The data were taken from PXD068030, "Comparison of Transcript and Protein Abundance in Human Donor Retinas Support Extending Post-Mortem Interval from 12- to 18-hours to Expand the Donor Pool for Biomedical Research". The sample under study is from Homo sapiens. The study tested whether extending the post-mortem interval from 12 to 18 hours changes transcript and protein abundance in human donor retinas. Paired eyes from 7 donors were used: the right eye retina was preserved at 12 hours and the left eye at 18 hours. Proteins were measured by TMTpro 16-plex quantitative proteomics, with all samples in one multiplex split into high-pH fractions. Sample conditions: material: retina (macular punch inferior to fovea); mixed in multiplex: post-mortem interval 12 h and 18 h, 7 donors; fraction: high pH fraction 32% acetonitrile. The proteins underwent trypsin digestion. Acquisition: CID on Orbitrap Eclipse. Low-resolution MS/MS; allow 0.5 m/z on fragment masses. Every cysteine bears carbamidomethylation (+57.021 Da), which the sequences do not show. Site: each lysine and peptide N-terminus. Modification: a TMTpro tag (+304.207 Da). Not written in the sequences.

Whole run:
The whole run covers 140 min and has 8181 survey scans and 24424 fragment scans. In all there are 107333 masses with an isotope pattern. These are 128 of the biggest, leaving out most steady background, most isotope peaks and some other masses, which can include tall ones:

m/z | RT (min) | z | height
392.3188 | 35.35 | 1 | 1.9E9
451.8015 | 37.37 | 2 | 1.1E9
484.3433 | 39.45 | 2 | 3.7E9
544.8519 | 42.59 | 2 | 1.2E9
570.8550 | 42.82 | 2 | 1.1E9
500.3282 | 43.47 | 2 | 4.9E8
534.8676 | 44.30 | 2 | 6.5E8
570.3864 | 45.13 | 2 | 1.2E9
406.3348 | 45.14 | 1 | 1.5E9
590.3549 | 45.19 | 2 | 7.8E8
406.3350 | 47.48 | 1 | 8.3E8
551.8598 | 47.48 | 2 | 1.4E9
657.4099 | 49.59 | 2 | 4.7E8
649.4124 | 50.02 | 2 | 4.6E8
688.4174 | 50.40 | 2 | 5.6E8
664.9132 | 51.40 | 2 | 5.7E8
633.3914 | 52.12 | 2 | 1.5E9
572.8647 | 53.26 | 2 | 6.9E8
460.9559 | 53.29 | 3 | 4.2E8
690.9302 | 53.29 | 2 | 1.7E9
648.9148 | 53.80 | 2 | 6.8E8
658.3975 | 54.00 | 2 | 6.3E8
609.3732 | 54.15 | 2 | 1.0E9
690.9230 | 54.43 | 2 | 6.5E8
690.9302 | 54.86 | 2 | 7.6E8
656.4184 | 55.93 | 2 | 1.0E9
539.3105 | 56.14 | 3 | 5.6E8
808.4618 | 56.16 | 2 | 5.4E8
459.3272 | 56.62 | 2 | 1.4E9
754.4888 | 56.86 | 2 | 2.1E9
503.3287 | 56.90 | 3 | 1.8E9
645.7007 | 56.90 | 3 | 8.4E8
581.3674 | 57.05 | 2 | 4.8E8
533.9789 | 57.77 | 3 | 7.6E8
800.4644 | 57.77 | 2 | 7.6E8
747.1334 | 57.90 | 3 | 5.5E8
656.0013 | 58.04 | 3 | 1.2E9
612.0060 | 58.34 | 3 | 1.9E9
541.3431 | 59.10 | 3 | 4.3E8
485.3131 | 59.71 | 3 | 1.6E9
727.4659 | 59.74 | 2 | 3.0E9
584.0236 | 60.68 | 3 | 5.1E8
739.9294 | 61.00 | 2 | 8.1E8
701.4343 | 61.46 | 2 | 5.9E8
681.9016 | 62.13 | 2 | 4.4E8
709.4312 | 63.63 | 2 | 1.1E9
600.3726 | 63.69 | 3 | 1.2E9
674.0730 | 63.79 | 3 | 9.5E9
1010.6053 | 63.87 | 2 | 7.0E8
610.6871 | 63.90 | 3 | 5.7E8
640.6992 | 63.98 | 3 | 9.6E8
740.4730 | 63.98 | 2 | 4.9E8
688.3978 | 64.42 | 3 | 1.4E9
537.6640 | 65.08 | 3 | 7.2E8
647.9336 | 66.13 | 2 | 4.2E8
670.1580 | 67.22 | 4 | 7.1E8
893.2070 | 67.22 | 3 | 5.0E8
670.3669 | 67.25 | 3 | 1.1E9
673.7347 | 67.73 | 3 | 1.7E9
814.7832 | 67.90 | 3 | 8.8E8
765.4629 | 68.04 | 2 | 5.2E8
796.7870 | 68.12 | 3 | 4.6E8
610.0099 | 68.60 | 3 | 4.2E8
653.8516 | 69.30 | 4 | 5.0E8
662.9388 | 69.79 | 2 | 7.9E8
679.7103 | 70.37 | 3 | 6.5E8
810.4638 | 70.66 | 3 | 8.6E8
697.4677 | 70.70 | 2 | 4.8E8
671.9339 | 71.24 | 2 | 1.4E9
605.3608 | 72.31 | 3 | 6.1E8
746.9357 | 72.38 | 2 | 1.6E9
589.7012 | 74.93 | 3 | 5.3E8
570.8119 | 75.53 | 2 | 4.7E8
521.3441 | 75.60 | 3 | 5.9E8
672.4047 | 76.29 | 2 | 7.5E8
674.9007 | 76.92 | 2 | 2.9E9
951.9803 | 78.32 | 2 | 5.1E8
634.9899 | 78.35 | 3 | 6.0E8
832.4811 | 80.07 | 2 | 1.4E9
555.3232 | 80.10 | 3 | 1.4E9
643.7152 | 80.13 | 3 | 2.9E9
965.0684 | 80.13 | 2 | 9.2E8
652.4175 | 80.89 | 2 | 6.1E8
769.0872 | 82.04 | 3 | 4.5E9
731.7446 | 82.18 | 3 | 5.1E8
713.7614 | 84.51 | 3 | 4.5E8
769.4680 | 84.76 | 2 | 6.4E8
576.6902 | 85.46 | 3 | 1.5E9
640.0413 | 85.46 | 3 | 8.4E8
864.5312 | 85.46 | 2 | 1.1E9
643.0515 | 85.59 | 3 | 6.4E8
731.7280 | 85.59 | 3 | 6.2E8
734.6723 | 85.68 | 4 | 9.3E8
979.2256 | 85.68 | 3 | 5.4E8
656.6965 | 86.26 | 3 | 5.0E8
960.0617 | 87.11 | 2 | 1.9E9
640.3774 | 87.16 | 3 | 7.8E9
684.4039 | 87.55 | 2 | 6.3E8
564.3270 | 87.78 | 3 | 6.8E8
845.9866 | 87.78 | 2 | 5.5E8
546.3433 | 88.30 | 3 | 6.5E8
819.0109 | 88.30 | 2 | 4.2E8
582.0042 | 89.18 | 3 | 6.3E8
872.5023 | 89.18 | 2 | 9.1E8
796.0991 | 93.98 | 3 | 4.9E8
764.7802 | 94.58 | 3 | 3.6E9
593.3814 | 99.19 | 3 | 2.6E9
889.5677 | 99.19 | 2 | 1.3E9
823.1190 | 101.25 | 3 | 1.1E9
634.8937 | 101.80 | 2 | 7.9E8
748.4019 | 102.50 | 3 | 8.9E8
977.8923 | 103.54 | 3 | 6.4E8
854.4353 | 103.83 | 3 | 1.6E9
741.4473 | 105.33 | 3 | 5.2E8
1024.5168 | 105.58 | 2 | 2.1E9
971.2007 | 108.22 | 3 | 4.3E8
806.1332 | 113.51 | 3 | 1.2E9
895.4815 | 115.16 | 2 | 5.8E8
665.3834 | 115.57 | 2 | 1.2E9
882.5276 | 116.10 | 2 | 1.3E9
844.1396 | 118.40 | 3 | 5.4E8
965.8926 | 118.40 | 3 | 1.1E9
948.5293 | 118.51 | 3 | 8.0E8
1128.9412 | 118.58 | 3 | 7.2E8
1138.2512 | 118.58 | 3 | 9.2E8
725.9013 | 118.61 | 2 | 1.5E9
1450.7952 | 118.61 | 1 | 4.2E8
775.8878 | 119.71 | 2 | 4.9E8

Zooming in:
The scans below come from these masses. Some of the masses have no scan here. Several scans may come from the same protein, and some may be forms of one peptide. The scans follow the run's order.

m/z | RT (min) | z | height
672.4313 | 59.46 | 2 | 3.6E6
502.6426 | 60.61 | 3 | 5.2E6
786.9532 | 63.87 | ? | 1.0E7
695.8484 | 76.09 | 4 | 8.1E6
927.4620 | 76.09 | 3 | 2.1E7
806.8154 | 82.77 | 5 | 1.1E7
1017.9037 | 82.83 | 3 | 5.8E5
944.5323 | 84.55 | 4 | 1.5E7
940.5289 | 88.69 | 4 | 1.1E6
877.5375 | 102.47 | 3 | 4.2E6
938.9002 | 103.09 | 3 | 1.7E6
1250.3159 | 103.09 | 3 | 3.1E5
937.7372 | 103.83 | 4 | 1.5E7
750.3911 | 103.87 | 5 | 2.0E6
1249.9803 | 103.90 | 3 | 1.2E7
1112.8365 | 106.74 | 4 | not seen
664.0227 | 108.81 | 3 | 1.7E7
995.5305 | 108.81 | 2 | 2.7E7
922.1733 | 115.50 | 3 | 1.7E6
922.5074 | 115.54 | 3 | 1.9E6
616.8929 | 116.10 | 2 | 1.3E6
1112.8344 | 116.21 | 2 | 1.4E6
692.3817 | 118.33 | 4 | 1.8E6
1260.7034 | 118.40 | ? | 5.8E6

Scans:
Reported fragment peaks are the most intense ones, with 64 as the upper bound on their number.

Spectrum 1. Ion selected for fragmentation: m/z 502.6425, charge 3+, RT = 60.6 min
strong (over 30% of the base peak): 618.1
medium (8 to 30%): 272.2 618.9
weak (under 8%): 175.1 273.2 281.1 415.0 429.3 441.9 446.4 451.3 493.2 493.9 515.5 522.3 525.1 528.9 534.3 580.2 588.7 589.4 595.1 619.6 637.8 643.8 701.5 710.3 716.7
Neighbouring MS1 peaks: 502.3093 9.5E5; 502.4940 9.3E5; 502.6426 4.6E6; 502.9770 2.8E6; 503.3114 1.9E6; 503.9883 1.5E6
Best candidate: LGLIPIHADPR
Estimated confidence: fair
Identified fragments:
272.2	y2
618.1	b9²⁺

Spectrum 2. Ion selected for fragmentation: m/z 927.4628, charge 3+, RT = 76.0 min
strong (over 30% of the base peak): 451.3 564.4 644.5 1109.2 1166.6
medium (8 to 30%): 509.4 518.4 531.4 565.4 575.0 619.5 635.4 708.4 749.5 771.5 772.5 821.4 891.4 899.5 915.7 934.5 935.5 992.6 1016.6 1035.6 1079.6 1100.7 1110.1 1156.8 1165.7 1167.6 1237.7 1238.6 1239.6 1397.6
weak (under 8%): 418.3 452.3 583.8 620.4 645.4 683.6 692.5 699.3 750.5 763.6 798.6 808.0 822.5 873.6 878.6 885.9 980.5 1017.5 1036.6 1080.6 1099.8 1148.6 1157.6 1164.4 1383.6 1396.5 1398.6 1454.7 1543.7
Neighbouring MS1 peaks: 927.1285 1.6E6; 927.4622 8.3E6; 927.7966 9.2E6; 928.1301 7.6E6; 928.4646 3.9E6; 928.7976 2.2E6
Best candidate: GMSQLITMACGSCSNENALK
Estimated confidence: firm
Identified fragments:
451.3	y1
452.3	y1 13C
518.4	b7²⁺
564.4	y2
565.4	y2 13C
619.5	b9²⁺
635.4	y3
692.5	y10²⁺
699.3	b10²⁺
708.4	b4
749.5	y4
750.5	y4 13C
771.5	b12²⁺
772.5	y11²⁺
808.0	y12²⁺
821.4	b5
822.5	b5 13C
873.6	y13²⁺
878.6	y5
885.9	b14-H2O²⁺
934.5	b6
935.5	b6 13C
980.5	y15²⁺
992.6	y6
1016.6	b16²⁺
1035.6	b7
1036.6	b7 13C
1079.6	y7
1080.6	y7 13C
1109.2	b18²⁺
1148.6	b8-H2O
1156.8	b19-H2O²⁺
1165.7	b19²⁺
1166.6	b8
1167.6	b8 13C
1237.7	b9
1238.6	b9 13C
1239.6	y8
1383.6	y10
1397.6	b10
1398.6	b10 13C
1454.7	b11
1543.7	y11

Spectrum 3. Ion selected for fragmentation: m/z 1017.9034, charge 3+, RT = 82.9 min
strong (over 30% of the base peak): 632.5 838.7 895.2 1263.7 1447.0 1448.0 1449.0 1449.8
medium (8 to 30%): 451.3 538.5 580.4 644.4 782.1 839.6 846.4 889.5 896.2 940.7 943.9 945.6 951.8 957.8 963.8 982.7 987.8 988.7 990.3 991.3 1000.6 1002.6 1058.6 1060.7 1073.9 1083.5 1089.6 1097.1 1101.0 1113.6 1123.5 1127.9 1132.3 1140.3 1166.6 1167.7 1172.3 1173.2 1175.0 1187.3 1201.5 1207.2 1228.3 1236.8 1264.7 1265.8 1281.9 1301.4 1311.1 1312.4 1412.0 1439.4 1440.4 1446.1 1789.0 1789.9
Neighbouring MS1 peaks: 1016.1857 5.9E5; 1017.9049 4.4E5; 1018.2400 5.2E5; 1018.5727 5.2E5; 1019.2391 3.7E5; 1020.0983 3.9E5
Best candidate: NASMFVNRPALGILPPENFVEK
Estimated confidence: firm
Identified fragments:
451.3	y1
580.4	y2
632.5	y8²⁺
782.1	b12²⁺
838.7	b13²⁺
895.2	b14²⁺
940.7	y5
943.9	b15²⁺
1113.6	b18²⁺
1166.6	y7
1187.3	b19²⁺
1236.8	b20²⁺
1263.7	y8
1264.7	y8 13C
1281.9	y20²⁺
1301.4	b21²⁺
1789.0	b14
1789.9	b14 13C

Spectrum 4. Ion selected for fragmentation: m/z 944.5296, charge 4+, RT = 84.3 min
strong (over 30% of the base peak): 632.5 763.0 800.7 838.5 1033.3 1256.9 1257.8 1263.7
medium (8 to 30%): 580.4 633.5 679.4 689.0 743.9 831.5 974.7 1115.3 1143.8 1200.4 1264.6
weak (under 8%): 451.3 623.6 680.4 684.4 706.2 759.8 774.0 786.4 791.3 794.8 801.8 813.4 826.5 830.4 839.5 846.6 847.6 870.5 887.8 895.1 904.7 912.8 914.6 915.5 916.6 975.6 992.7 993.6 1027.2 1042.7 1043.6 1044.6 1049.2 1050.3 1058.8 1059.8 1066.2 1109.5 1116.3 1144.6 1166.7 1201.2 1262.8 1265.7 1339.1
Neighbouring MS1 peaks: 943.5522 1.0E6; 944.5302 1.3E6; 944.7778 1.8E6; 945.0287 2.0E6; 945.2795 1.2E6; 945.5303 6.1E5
Against scan 3, the neutral mass is about 723.40 Da heavier. The peaks in common include scan 3's y1, y2, y7, y8 and y8²⁺. Shifted by that mass, divided by the ion's charge: that scan's b12²⁺ to 1143.8 (b18²⁺ here), b13²⁺ to 1200.4 (b19²⁺ here), b14²⁺ to 1256.9 (b20²⁺ here).
Best candidate: LIQQPQNASM[Oxidation]FVNRPALGILPPENFVEK
Estimated confidence: firm
Identified fragments:
451.3	y1
580.4	y2
632.5	y8²⁺
679.4	y3
680.4	y3 13C
689.0	y9²⁺
826.5	y4
831.5	y19³⁺
914.6	y14²⁺
974.7	b14²⁺
992.7	y15²⁺
1058.8	b16²⁺
1115.3	b17²⁺
1143.8	b18²⁺
1166.7	y7
1200.4	b19²⁺
1256.9	b20²⁺
1263.7	y8
1264.6	y8 13C

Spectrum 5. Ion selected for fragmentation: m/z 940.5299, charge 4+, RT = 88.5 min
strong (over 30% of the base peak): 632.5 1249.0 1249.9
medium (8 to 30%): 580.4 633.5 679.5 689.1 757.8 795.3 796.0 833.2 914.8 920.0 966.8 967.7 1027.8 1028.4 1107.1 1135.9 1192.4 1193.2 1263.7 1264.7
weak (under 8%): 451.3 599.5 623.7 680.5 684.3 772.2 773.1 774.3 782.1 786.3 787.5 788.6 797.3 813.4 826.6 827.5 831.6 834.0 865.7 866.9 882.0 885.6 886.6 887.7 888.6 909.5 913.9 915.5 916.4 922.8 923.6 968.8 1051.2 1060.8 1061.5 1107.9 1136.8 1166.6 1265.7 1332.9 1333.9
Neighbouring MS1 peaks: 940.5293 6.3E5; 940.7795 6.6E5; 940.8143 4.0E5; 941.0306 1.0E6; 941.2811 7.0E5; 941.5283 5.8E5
Against scan 4, this peptide measures about 16.00 Da lighter. The peaks in common include that scan's y2, y3, y4, y7, y8, y8²⁺, y9²⁺ and y14²⁺. Moved by the same mass, divided by the ion's charge: scan 4's b14²⁺ to 966.8, b17²⁺ to 1107.1, b18²⁺ to 1135.9, b19²⁺ to 1192.4, b20²⁺ to 1249.0.
Best candidate: LIQQPQNASMFVNRPALGILPPENFVEK
Estimated confidence: firm
Identified fragments:
451.3	y1
580.4	y2
632.5	y8²⁺
679.5	y3
680.5	y3 13C
689.1	y9²⁺
826.6	y4
914.8	y14²⁺
966.8	b14²⁺
1107.1	b17²⁺
1135.9	b18²⁺
1166.6	y7
1192.4	b19²⁺
1249.0	b20²⁺
1263.7	y8
1264.7	y8 13C

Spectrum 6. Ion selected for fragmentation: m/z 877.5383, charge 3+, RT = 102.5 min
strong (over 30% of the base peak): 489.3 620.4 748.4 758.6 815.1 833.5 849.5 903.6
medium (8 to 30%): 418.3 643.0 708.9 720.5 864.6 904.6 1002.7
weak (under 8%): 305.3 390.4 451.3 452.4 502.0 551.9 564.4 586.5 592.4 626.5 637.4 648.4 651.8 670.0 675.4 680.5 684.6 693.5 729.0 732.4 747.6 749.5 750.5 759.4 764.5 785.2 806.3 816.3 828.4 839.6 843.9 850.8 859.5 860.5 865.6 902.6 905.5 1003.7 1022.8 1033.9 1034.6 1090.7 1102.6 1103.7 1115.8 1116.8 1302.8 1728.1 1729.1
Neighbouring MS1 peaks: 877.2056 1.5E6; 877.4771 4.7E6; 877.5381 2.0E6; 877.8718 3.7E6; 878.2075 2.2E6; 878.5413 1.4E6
Best candidate: TLQVENISIGGVLVPLELK
Estimated confidence: good
Identified fragments:
451.3	y1
502.0	y6²⁺
564.4	y2
643.0	b9-H2O²⁺
651.8	b9²⁺
675.4	y3-H2O
680.5	b10²⁺
693.5	y3
708.9	b11²⁺
758.6	b12²⁺
815.1	b13²⁺
864.6	b14²⁺
903.6	y5
904.6	y5 13C
1002.7	y6
1003.7	y6 13C
1090.7	b18²⁺
1102.6	b7
1103.7	b7 13C
1115.8	y7
1116.8	y7 13C
1302.8	b9
1728.1	b14
1729.1	b14 13C

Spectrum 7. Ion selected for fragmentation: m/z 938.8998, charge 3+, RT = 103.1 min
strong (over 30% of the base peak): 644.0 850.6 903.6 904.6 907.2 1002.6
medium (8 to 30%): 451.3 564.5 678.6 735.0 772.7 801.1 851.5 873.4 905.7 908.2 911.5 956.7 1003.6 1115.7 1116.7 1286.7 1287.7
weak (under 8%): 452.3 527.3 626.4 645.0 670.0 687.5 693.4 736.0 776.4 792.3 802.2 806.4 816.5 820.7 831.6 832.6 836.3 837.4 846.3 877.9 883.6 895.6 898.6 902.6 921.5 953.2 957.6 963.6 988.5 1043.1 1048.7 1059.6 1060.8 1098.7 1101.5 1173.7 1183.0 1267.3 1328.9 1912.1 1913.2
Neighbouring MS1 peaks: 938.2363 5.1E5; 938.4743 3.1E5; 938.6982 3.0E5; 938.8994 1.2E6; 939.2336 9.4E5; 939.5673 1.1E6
Compared with scan 6, this peptide measures about 184.08 Da heavier. Recurring here: scan 6's y1, y2, y3, y5, y6 and y7. Shifted by that mass, divided by the ion's charge: scan 6's b7 to 1286.7 (b9 here), b10²⁺ to 772.7 (b12²⁺ here), b11²⁺ to 801.1 (b13²⁺ here), b12²⁺ to 850.6 (b14²⁺ here), b13²⁺ to 907.2 (b15²⁺ here).
Best candidate: PSTLQVENISIGGVLVPLELK
Estimated confidence: firm
Identified fragments:
451.3	y1
564.5	y2
644.0	b9²⁺
678.6	b10-H2O²⁺
687.5	b10²⁺
693.4	y3
735.0	b11-H2O²⁺
772.7	b12²⁺
801.1	b13²⁺
806.4	y4
831.6	b5
832.6	b5 13C
850.6	b14²⁺
903.6	y5
904.6	y5 13C
907.2	b15²⁺
956.7	b16²⁺
1002.6	y6
1003.6	y6 13C
1059.6	b7
1098.7	y7-NH3
1115.7	y7
1116.7	y7 13C
1173.7	b8
1286.7	b9
1287.7	b9 13C
1328.9	y10
1912.1	b16
1913.2	b16 13C

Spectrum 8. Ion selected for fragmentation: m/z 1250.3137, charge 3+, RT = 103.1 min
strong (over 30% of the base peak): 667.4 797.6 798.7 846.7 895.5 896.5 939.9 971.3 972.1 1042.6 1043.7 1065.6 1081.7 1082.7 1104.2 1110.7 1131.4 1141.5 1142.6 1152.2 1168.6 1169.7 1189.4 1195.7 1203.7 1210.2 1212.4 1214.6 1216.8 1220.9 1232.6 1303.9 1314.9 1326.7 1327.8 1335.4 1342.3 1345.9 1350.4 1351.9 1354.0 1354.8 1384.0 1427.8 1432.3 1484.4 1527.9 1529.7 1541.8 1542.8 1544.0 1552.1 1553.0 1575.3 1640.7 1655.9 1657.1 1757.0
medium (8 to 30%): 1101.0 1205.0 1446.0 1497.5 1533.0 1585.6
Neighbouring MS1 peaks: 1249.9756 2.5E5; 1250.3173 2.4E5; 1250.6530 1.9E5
Best candidate: YWVNTLSSSSLLTNADYTTGQVFDLSEK via the M+1 peak
Estimated confidence: fair
Identified fragments:
667.4	y3
895.5	y5
896.5	y5 13C
939.9	y14²⁺
1042.6	y6
1043.7	y6 13C
1081.7	b6
1082.7	b6 13C
1110.7	b17²⁺
1141.5	y7
1168.6	b7
1203.7	y19²⁺
1326.7	y9
1327.8	y9 13C
1354.0	b22²⁺
1427.8	y10
1542.8	b11
1544.0	b11 13C
1655.9	b12
1657.1	b12 13C
1757.0	b13

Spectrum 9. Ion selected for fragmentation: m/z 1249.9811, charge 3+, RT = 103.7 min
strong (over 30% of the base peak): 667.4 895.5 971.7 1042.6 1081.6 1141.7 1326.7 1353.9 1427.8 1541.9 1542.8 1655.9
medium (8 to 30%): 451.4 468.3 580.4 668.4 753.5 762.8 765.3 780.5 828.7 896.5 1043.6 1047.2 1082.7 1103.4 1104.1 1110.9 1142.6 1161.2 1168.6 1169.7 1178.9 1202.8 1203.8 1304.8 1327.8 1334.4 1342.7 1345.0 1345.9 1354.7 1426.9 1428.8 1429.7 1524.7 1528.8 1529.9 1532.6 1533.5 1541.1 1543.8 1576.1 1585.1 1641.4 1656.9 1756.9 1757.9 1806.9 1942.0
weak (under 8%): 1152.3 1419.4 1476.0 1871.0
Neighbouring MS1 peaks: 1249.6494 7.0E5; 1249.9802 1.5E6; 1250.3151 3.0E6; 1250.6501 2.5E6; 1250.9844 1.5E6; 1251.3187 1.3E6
Best candidate: YWVNTLSSSSLLTNADYTTGQVFDLSEK
Estimated confidence: firm
Identified fragments:
451.4	y1
468.3	b1
580.4	y2
667.4	y3
668.4	y3 13C
753.5	b3
780.5	y4
828.7	b12²⁺
895.5	y5
896.5	y5 13C
971.7	b15²⁺
1042.6	y6
1043.6	y6 13C
1047.2	y16²⁺
1081.6	b6
1082.7	b6 13C
1103.4	y17²⁺
1110.9	b17²⁺
1141.7	y7
1142.6	y7 13C
1152.3	b18-H2O²⁺
1161.2	b18²⁺
1168.6	b7
1169.7	b7 13C
1202.8	b19-H2O²⁺
1326.7	y9
1327.8	y9 13C
1334.4	y22²⁺
1342.7	b9
1345.0	b22-H2O²⁺
1353.9	b22²⁺
1427.8	y10
1428.8	y10 13C
1476.0	b24-H2O²⁺
1528.8	y11
1529.9	y11 13C
1576.1	b26-H2O²⁺
1585.1	b26²⁺
1655.9	b12
1656.9	b12 13C
1756.9	b13
1757.9	b13 13C
1806.9	y13
1871.0	b14
1942.0	b15

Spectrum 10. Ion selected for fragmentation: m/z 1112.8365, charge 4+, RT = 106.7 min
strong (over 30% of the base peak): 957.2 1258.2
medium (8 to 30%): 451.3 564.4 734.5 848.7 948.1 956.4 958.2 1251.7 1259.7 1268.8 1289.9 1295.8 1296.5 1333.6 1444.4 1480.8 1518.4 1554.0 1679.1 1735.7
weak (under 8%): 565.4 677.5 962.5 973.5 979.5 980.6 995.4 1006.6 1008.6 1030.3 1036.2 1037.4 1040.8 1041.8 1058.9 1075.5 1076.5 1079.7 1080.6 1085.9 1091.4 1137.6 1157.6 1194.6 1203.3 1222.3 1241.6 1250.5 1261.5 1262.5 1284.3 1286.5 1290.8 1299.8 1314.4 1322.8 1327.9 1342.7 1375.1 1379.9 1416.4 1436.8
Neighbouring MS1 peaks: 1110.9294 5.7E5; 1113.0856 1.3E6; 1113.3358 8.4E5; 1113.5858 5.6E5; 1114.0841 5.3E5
Best candidate: GDFLASLEN[Deamidated]DIKPAFGTNQEDYASYIMNGIIK
Estimated confidence: tentative
Other candidates: GDFLASLENDIKPAFGTN[Deamidated]QEDYASYIMNGIIK (speculative); GDFLASLENDIKPAFGTNQ[Deamidated]EDYASYIMNGIIK (speculative)
Localization is not certain.
Identified fragments (best match):
451.3	y1
564.4	y2
565.4	y2 13C
677.5	y3
734.5	y4
848.7	y5
948.1	b12-H2O²⁺
957.2	b12²⁺
962.5	y6-NH3
979.5	y6
980.6	y6 13C
1008.6	b7
1137.6	b8
1258.2	b29³⁺
1259.7	y20-H2O²⁺
1268.8	y20²⁺
1342.7	y9
1436.8	b21²⁺
1480.8	b11
1518.4	b22²⁺
1554.0	b23²⁺
1679.1	b25²⁺
1735.7	b26²⁺

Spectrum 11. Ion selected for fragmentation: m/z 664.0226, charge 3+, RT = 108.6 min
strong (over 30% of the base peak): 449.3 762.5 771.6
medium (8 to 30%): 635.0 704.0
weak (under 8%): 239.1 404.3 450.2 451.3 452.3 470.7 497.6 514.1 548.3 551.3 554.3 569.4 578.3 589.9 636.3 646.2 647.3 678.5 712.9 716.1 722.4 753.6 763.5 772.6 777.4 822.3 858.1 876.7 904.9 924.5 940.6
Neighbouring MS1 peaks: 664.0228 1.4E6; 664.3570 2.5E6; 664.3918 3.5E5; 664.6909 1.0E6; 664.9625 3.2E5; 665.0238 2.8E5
Best candidate: MLDLYSQISSVPIGY
Estimated confidence: firm
Identified fragments:
449.3	y4
450.2	y4 13C
578.3	b7²⁺
635.0	b8²⁺
636.3	a3
646.2	b3-H2O
678.5	b9²⁺
722.4	y7
762.5	b11-H2O²⁺
771.6	b11²⁺
876.7	b13²⁺

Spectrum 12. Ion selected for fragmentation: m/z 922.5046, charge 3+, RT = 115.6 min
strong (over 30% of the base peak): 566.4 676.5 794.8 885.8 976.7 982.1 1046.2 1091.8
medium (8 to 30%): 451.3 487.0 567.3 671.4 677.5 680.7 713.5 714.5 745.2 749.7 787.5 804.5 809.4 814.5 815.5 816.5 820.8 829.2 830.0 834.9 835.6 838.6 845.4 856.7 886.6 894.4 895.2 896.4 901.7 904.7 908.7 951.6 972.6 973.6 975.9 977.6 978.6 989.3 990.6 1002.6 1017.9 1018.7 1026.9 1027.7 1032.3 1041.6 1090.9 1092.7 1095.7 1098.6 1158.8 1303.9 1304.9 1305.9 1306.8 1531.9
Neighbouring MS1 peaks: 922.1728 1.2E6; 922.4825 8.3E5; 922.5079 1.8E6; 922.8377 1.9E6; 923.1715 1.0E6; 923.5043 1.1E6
Best candidate: WAGLSIGQ[Deamidated]EIEVSLYTFDK
Estimated confidence: speculative
Other candidates: WAGLSIGQEIEVSLYTFDK via the M+1 peak (speculative)
Deamidation and a 13C precursor both add about 1 Da.
Identified fragments (best match):
451.3	y1
566.4	y2
567.3	y2 13C
713.5	y3
794.8	b12²⁺
814.5	y4
815.5	y4 13C
838.6	b13²⁺
908.7	y13-H2O²⁺
976.7	b15²⁺
977.6	y5
978.6	y5 13C
1091.8	b17-H2O²⁺

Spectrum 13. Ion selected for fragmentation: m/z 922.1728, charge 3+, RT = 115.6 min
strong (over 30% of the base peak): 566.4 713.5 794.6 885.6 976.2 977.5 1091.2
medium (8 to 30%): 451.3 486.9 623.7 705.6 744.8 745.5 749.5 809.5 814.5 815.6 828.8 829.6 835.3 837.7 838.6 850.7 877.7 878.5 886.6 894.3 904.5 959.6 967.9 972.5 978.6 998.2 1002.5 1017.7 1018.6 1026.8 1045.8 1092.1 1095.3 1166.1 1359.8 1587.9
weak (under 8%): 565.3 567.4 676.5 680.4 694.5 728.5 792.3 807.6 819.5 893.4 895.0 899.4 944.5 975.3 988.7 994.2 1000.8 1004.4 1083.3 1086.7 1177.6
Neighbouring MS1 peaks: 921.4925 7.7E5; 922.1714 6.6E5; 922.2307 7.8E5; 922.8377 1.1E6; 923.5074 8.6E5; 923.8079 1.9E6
Best candidate: WAGLSIGQEIEVSLYTFDK
Estimated confidence: good
Identified fragments:
451.3	y1
566.4	y2
567.4	y2 13C
680.4	b10²⁺
694.5	y9-H2O²⁺
713.5	y3
744.8	b11²⁺
794.6	b12²⁺
814.5	y4
815.6	y4 13C
819.5	b5
885.6	b14-H2O²⁺
959.6	y5-H2O
976.2	b15²⁺
977.5	y5
978.6	y5 13C
1026.8	b16²⁺
1091.2	b17-H2O²⁺
1177.6	y7
1359.8	b10
1587.9	b12

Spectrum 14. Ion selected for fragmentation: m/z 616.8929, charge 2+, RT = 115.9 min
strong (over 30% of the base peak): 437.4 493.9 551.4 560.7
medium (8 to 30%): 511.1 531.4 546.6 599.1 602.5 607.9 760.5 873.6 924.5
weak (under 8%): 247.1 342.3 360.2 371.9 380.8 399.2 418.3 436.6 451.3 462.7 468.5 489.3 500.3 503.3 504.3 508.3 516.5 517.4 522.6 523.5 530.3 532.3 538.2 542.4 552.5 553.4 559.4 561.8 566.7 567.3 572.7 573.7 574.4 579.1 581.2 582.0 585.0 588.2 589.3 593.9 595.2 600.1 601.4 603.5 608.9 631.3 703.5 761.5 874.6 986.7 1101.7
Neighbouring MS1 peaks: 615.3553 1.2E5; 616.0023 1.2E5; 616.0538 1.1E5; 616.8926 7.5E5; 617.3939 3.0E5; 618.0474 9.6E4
Best candidate: ALLTGLLDL
Estimated confidence: firm
Identified fragments:
247.1	y2
342.3	y3-H2O
360.2	y3
489.3	b2
530.3	y5
574.4	a3
602.5	b3
603.5	b3 13C
607.9	precursor-H2O²⁺
631.3	y6
703.5	b4
760.5	b5
761.5	b5 13C
873.6	b6
874.6	b6 13C
986.7	b7
1101.7	b8

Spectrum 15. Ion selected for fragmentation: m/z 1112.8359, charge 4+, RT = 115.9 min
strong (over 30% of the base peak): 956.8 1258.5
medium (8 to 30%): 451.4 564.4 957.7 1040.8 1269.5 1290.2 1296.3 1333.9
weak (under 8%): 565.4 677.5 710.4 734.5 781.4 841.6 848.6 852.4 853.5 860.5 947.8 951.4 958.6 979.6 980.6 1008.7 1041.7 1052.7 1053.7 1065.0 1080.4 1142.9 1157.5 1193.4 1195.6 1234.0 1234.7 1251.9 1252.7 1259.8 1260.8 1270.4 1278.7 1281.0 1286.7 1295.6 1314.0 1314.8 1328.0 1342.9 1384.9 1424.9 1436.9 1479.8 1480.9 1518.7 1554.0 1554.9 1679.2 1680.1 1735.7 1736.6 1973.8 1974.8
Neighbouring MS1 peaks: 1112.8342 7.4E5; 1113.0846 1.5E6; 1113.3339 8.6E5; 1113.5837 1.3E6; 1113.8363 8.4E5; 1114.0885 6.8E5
Best candidate: GDFLASLENDIKPAFGTN[Deamidated]QEDYASYIMNGIIK
Estimated confidence: tentative
Other candidates: GDFLASLEN[Deamidated]DIKPAFGTNQEDYASYIMNGIIK (speculative); GDFLASLENDIKPAFGTNQ[Deamidated]EDYASYIMNGIIK (speculative)
Localization is not certain.
Identified fragments (best match):
451.4	y1
564.4	y2
565.4	y2 13C
677.5	y3
734.5	y4
848.6	y5
956.8	b12²⁺
979.6	y6
1008.7	b7
1040.8	b14²⁺
1269.5	y20²⁺
1314.8	b19²⁺
1342.9	y9
1436.9	b21²⁺
1479.8	b11
1554.0	b23²⁺

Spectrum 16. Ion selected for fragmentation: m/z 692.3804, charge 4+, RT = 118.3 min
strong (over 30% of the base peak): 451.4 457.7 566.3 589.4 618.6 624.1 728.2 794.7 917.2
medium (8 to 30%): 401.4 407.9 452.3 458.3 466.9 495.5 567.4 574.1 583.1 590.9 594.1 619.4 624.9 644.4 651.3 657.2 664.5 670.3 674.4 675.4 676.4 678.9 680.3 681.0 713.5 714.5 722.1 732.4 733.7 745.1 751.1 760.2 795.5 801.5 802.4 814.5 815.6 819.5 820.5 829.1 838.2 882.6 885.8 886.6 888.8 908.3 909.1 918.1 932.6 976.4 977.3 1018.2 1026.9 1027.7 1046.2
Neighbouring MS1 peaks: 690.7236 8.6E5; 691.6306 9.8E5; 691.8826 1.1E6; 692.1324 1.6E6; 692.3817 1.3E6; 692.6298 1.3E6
Best candidate: WAGLSIGQ[Deamidated]EIEVSLYTFDK via the M+1 peak
Estimated confidence: tentative
Other candidates: WAGLSIGQEIEVSLYTFDK via the M+2 peak (speculative)
Deamidation and a 13C precursor both add about 1 Da.
Identified fragments (best match):
451.4	y1
452.3	y1 13C
566.3	y2
567.4	y2 13C
589.4	y7²⁺
624.1	b9²⁺
681.0	b10²⁺
713.5	y3
732.4	b4
760.2	y10²⁺
794.7	b12²⁺
801.5	b5-H2O
802.4	b5-H2O 13C
814.5	y4
819.5	b5
820.5	b5 13C
917.2	y13²⁺
932.6	b6

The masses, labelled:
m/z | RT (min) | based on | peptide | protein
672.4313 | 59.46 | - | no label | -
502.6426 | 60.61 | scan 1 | LGLIPIHADPR (uncertain) | POLR1C, if the peptide is right
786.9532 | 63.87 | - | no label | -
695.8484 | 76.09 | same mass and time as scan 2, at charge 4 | GMSQLITMACGSCSNENALK | ABAT
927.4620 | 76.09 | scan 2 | GMSQLITMACGSCSNENALK | ABAT
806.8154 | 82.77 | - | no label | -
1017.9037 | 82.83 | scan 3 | NASMFVNRPALGILPPENFVEK | ABAT
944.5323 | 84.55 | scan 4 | LIQQPQNASM[Oxidation]FVNRPALGILPPENFVEK | ABAT
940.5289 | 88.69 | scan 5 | LIQQPQNASMFVNRPALGILPPENFVEK | ABAT
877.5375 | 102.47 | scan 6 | TLQVENISIGGVLVPLELK | CNRIP1
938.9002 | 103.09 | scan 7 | PSTLQVENISIGGVLVPLELK | CNRIP1
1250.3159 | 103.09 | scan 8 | YWVNTLSSSSLLTNADYTTGQVFDLSEK via the M+1 peak (uncertain) | COPS5, if the peptide is right
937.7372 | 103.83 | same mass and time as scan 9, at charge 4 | YWVNTLSSSSLLTNADYTTGQVFDLSEK | COPS5
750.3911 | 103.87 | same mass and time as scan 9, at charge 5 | YWVNTLSSSSLLTNADYTTGQVFDLSEK | COPS5
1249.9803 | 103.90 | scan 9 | YWVNTLSSSSLLTNADYTTGQVFDLSEK | COPS5
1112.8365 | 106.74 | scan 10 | GDFLASLEN[Deamidated]DIKPAFGTNQEDYASYIMNGIIK (site uncertain) | NSF
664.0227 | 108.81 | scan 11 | MLDLYSQISSVPIGY | ABAT
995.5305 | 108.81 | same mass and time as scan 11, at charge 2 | MLDLYSQISSVPIGY | ABAT
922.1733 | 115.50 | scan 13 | WAGLSIGQEIEVSLYTFDK | NSF
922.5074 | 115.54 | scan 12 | WAGLSIGQ[Deamidated]EIEVSLYTFDK (only a guess) | NSF, if the peptide is right
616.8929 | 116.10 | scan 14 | ALLTGLLDL | ABAT
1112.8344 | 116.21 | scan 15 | GDFLASLENDIKPAFGTN[Deamidated]QEDYASYIMNGIIK (site uncertain) | NSF
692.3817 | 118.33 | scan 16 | WAGLSIGQ[Deamidated]EIEVSLYTFDK via the M+1 peak (uncertain) | NSF
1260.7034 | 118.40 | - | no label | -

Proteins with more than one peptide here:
- Scans 2, 3, 4, 5, 11 and 14: 5 peptides of 4-aminobutyrate aminotransferase, mitochondrial (ABAT, P80404). These scans cover residues 93-107, 115-142, 154-173 and 414-422 of its 500 residues.
- Scans 6 and 7: 2 peptides of CB1 cannabinoid receptor-interacting protein 1 (CNRIP1, Q96F85). These scans cover residues 54-74 of its 164 residues.
- Scans 10, 13, 15 and 16: 2 peptides of Vesicle-fusing ATPase (NSF, P46459). These scans cover residues 69-87 and 478-509 of its 744 residues. Scan 12 may belong here too.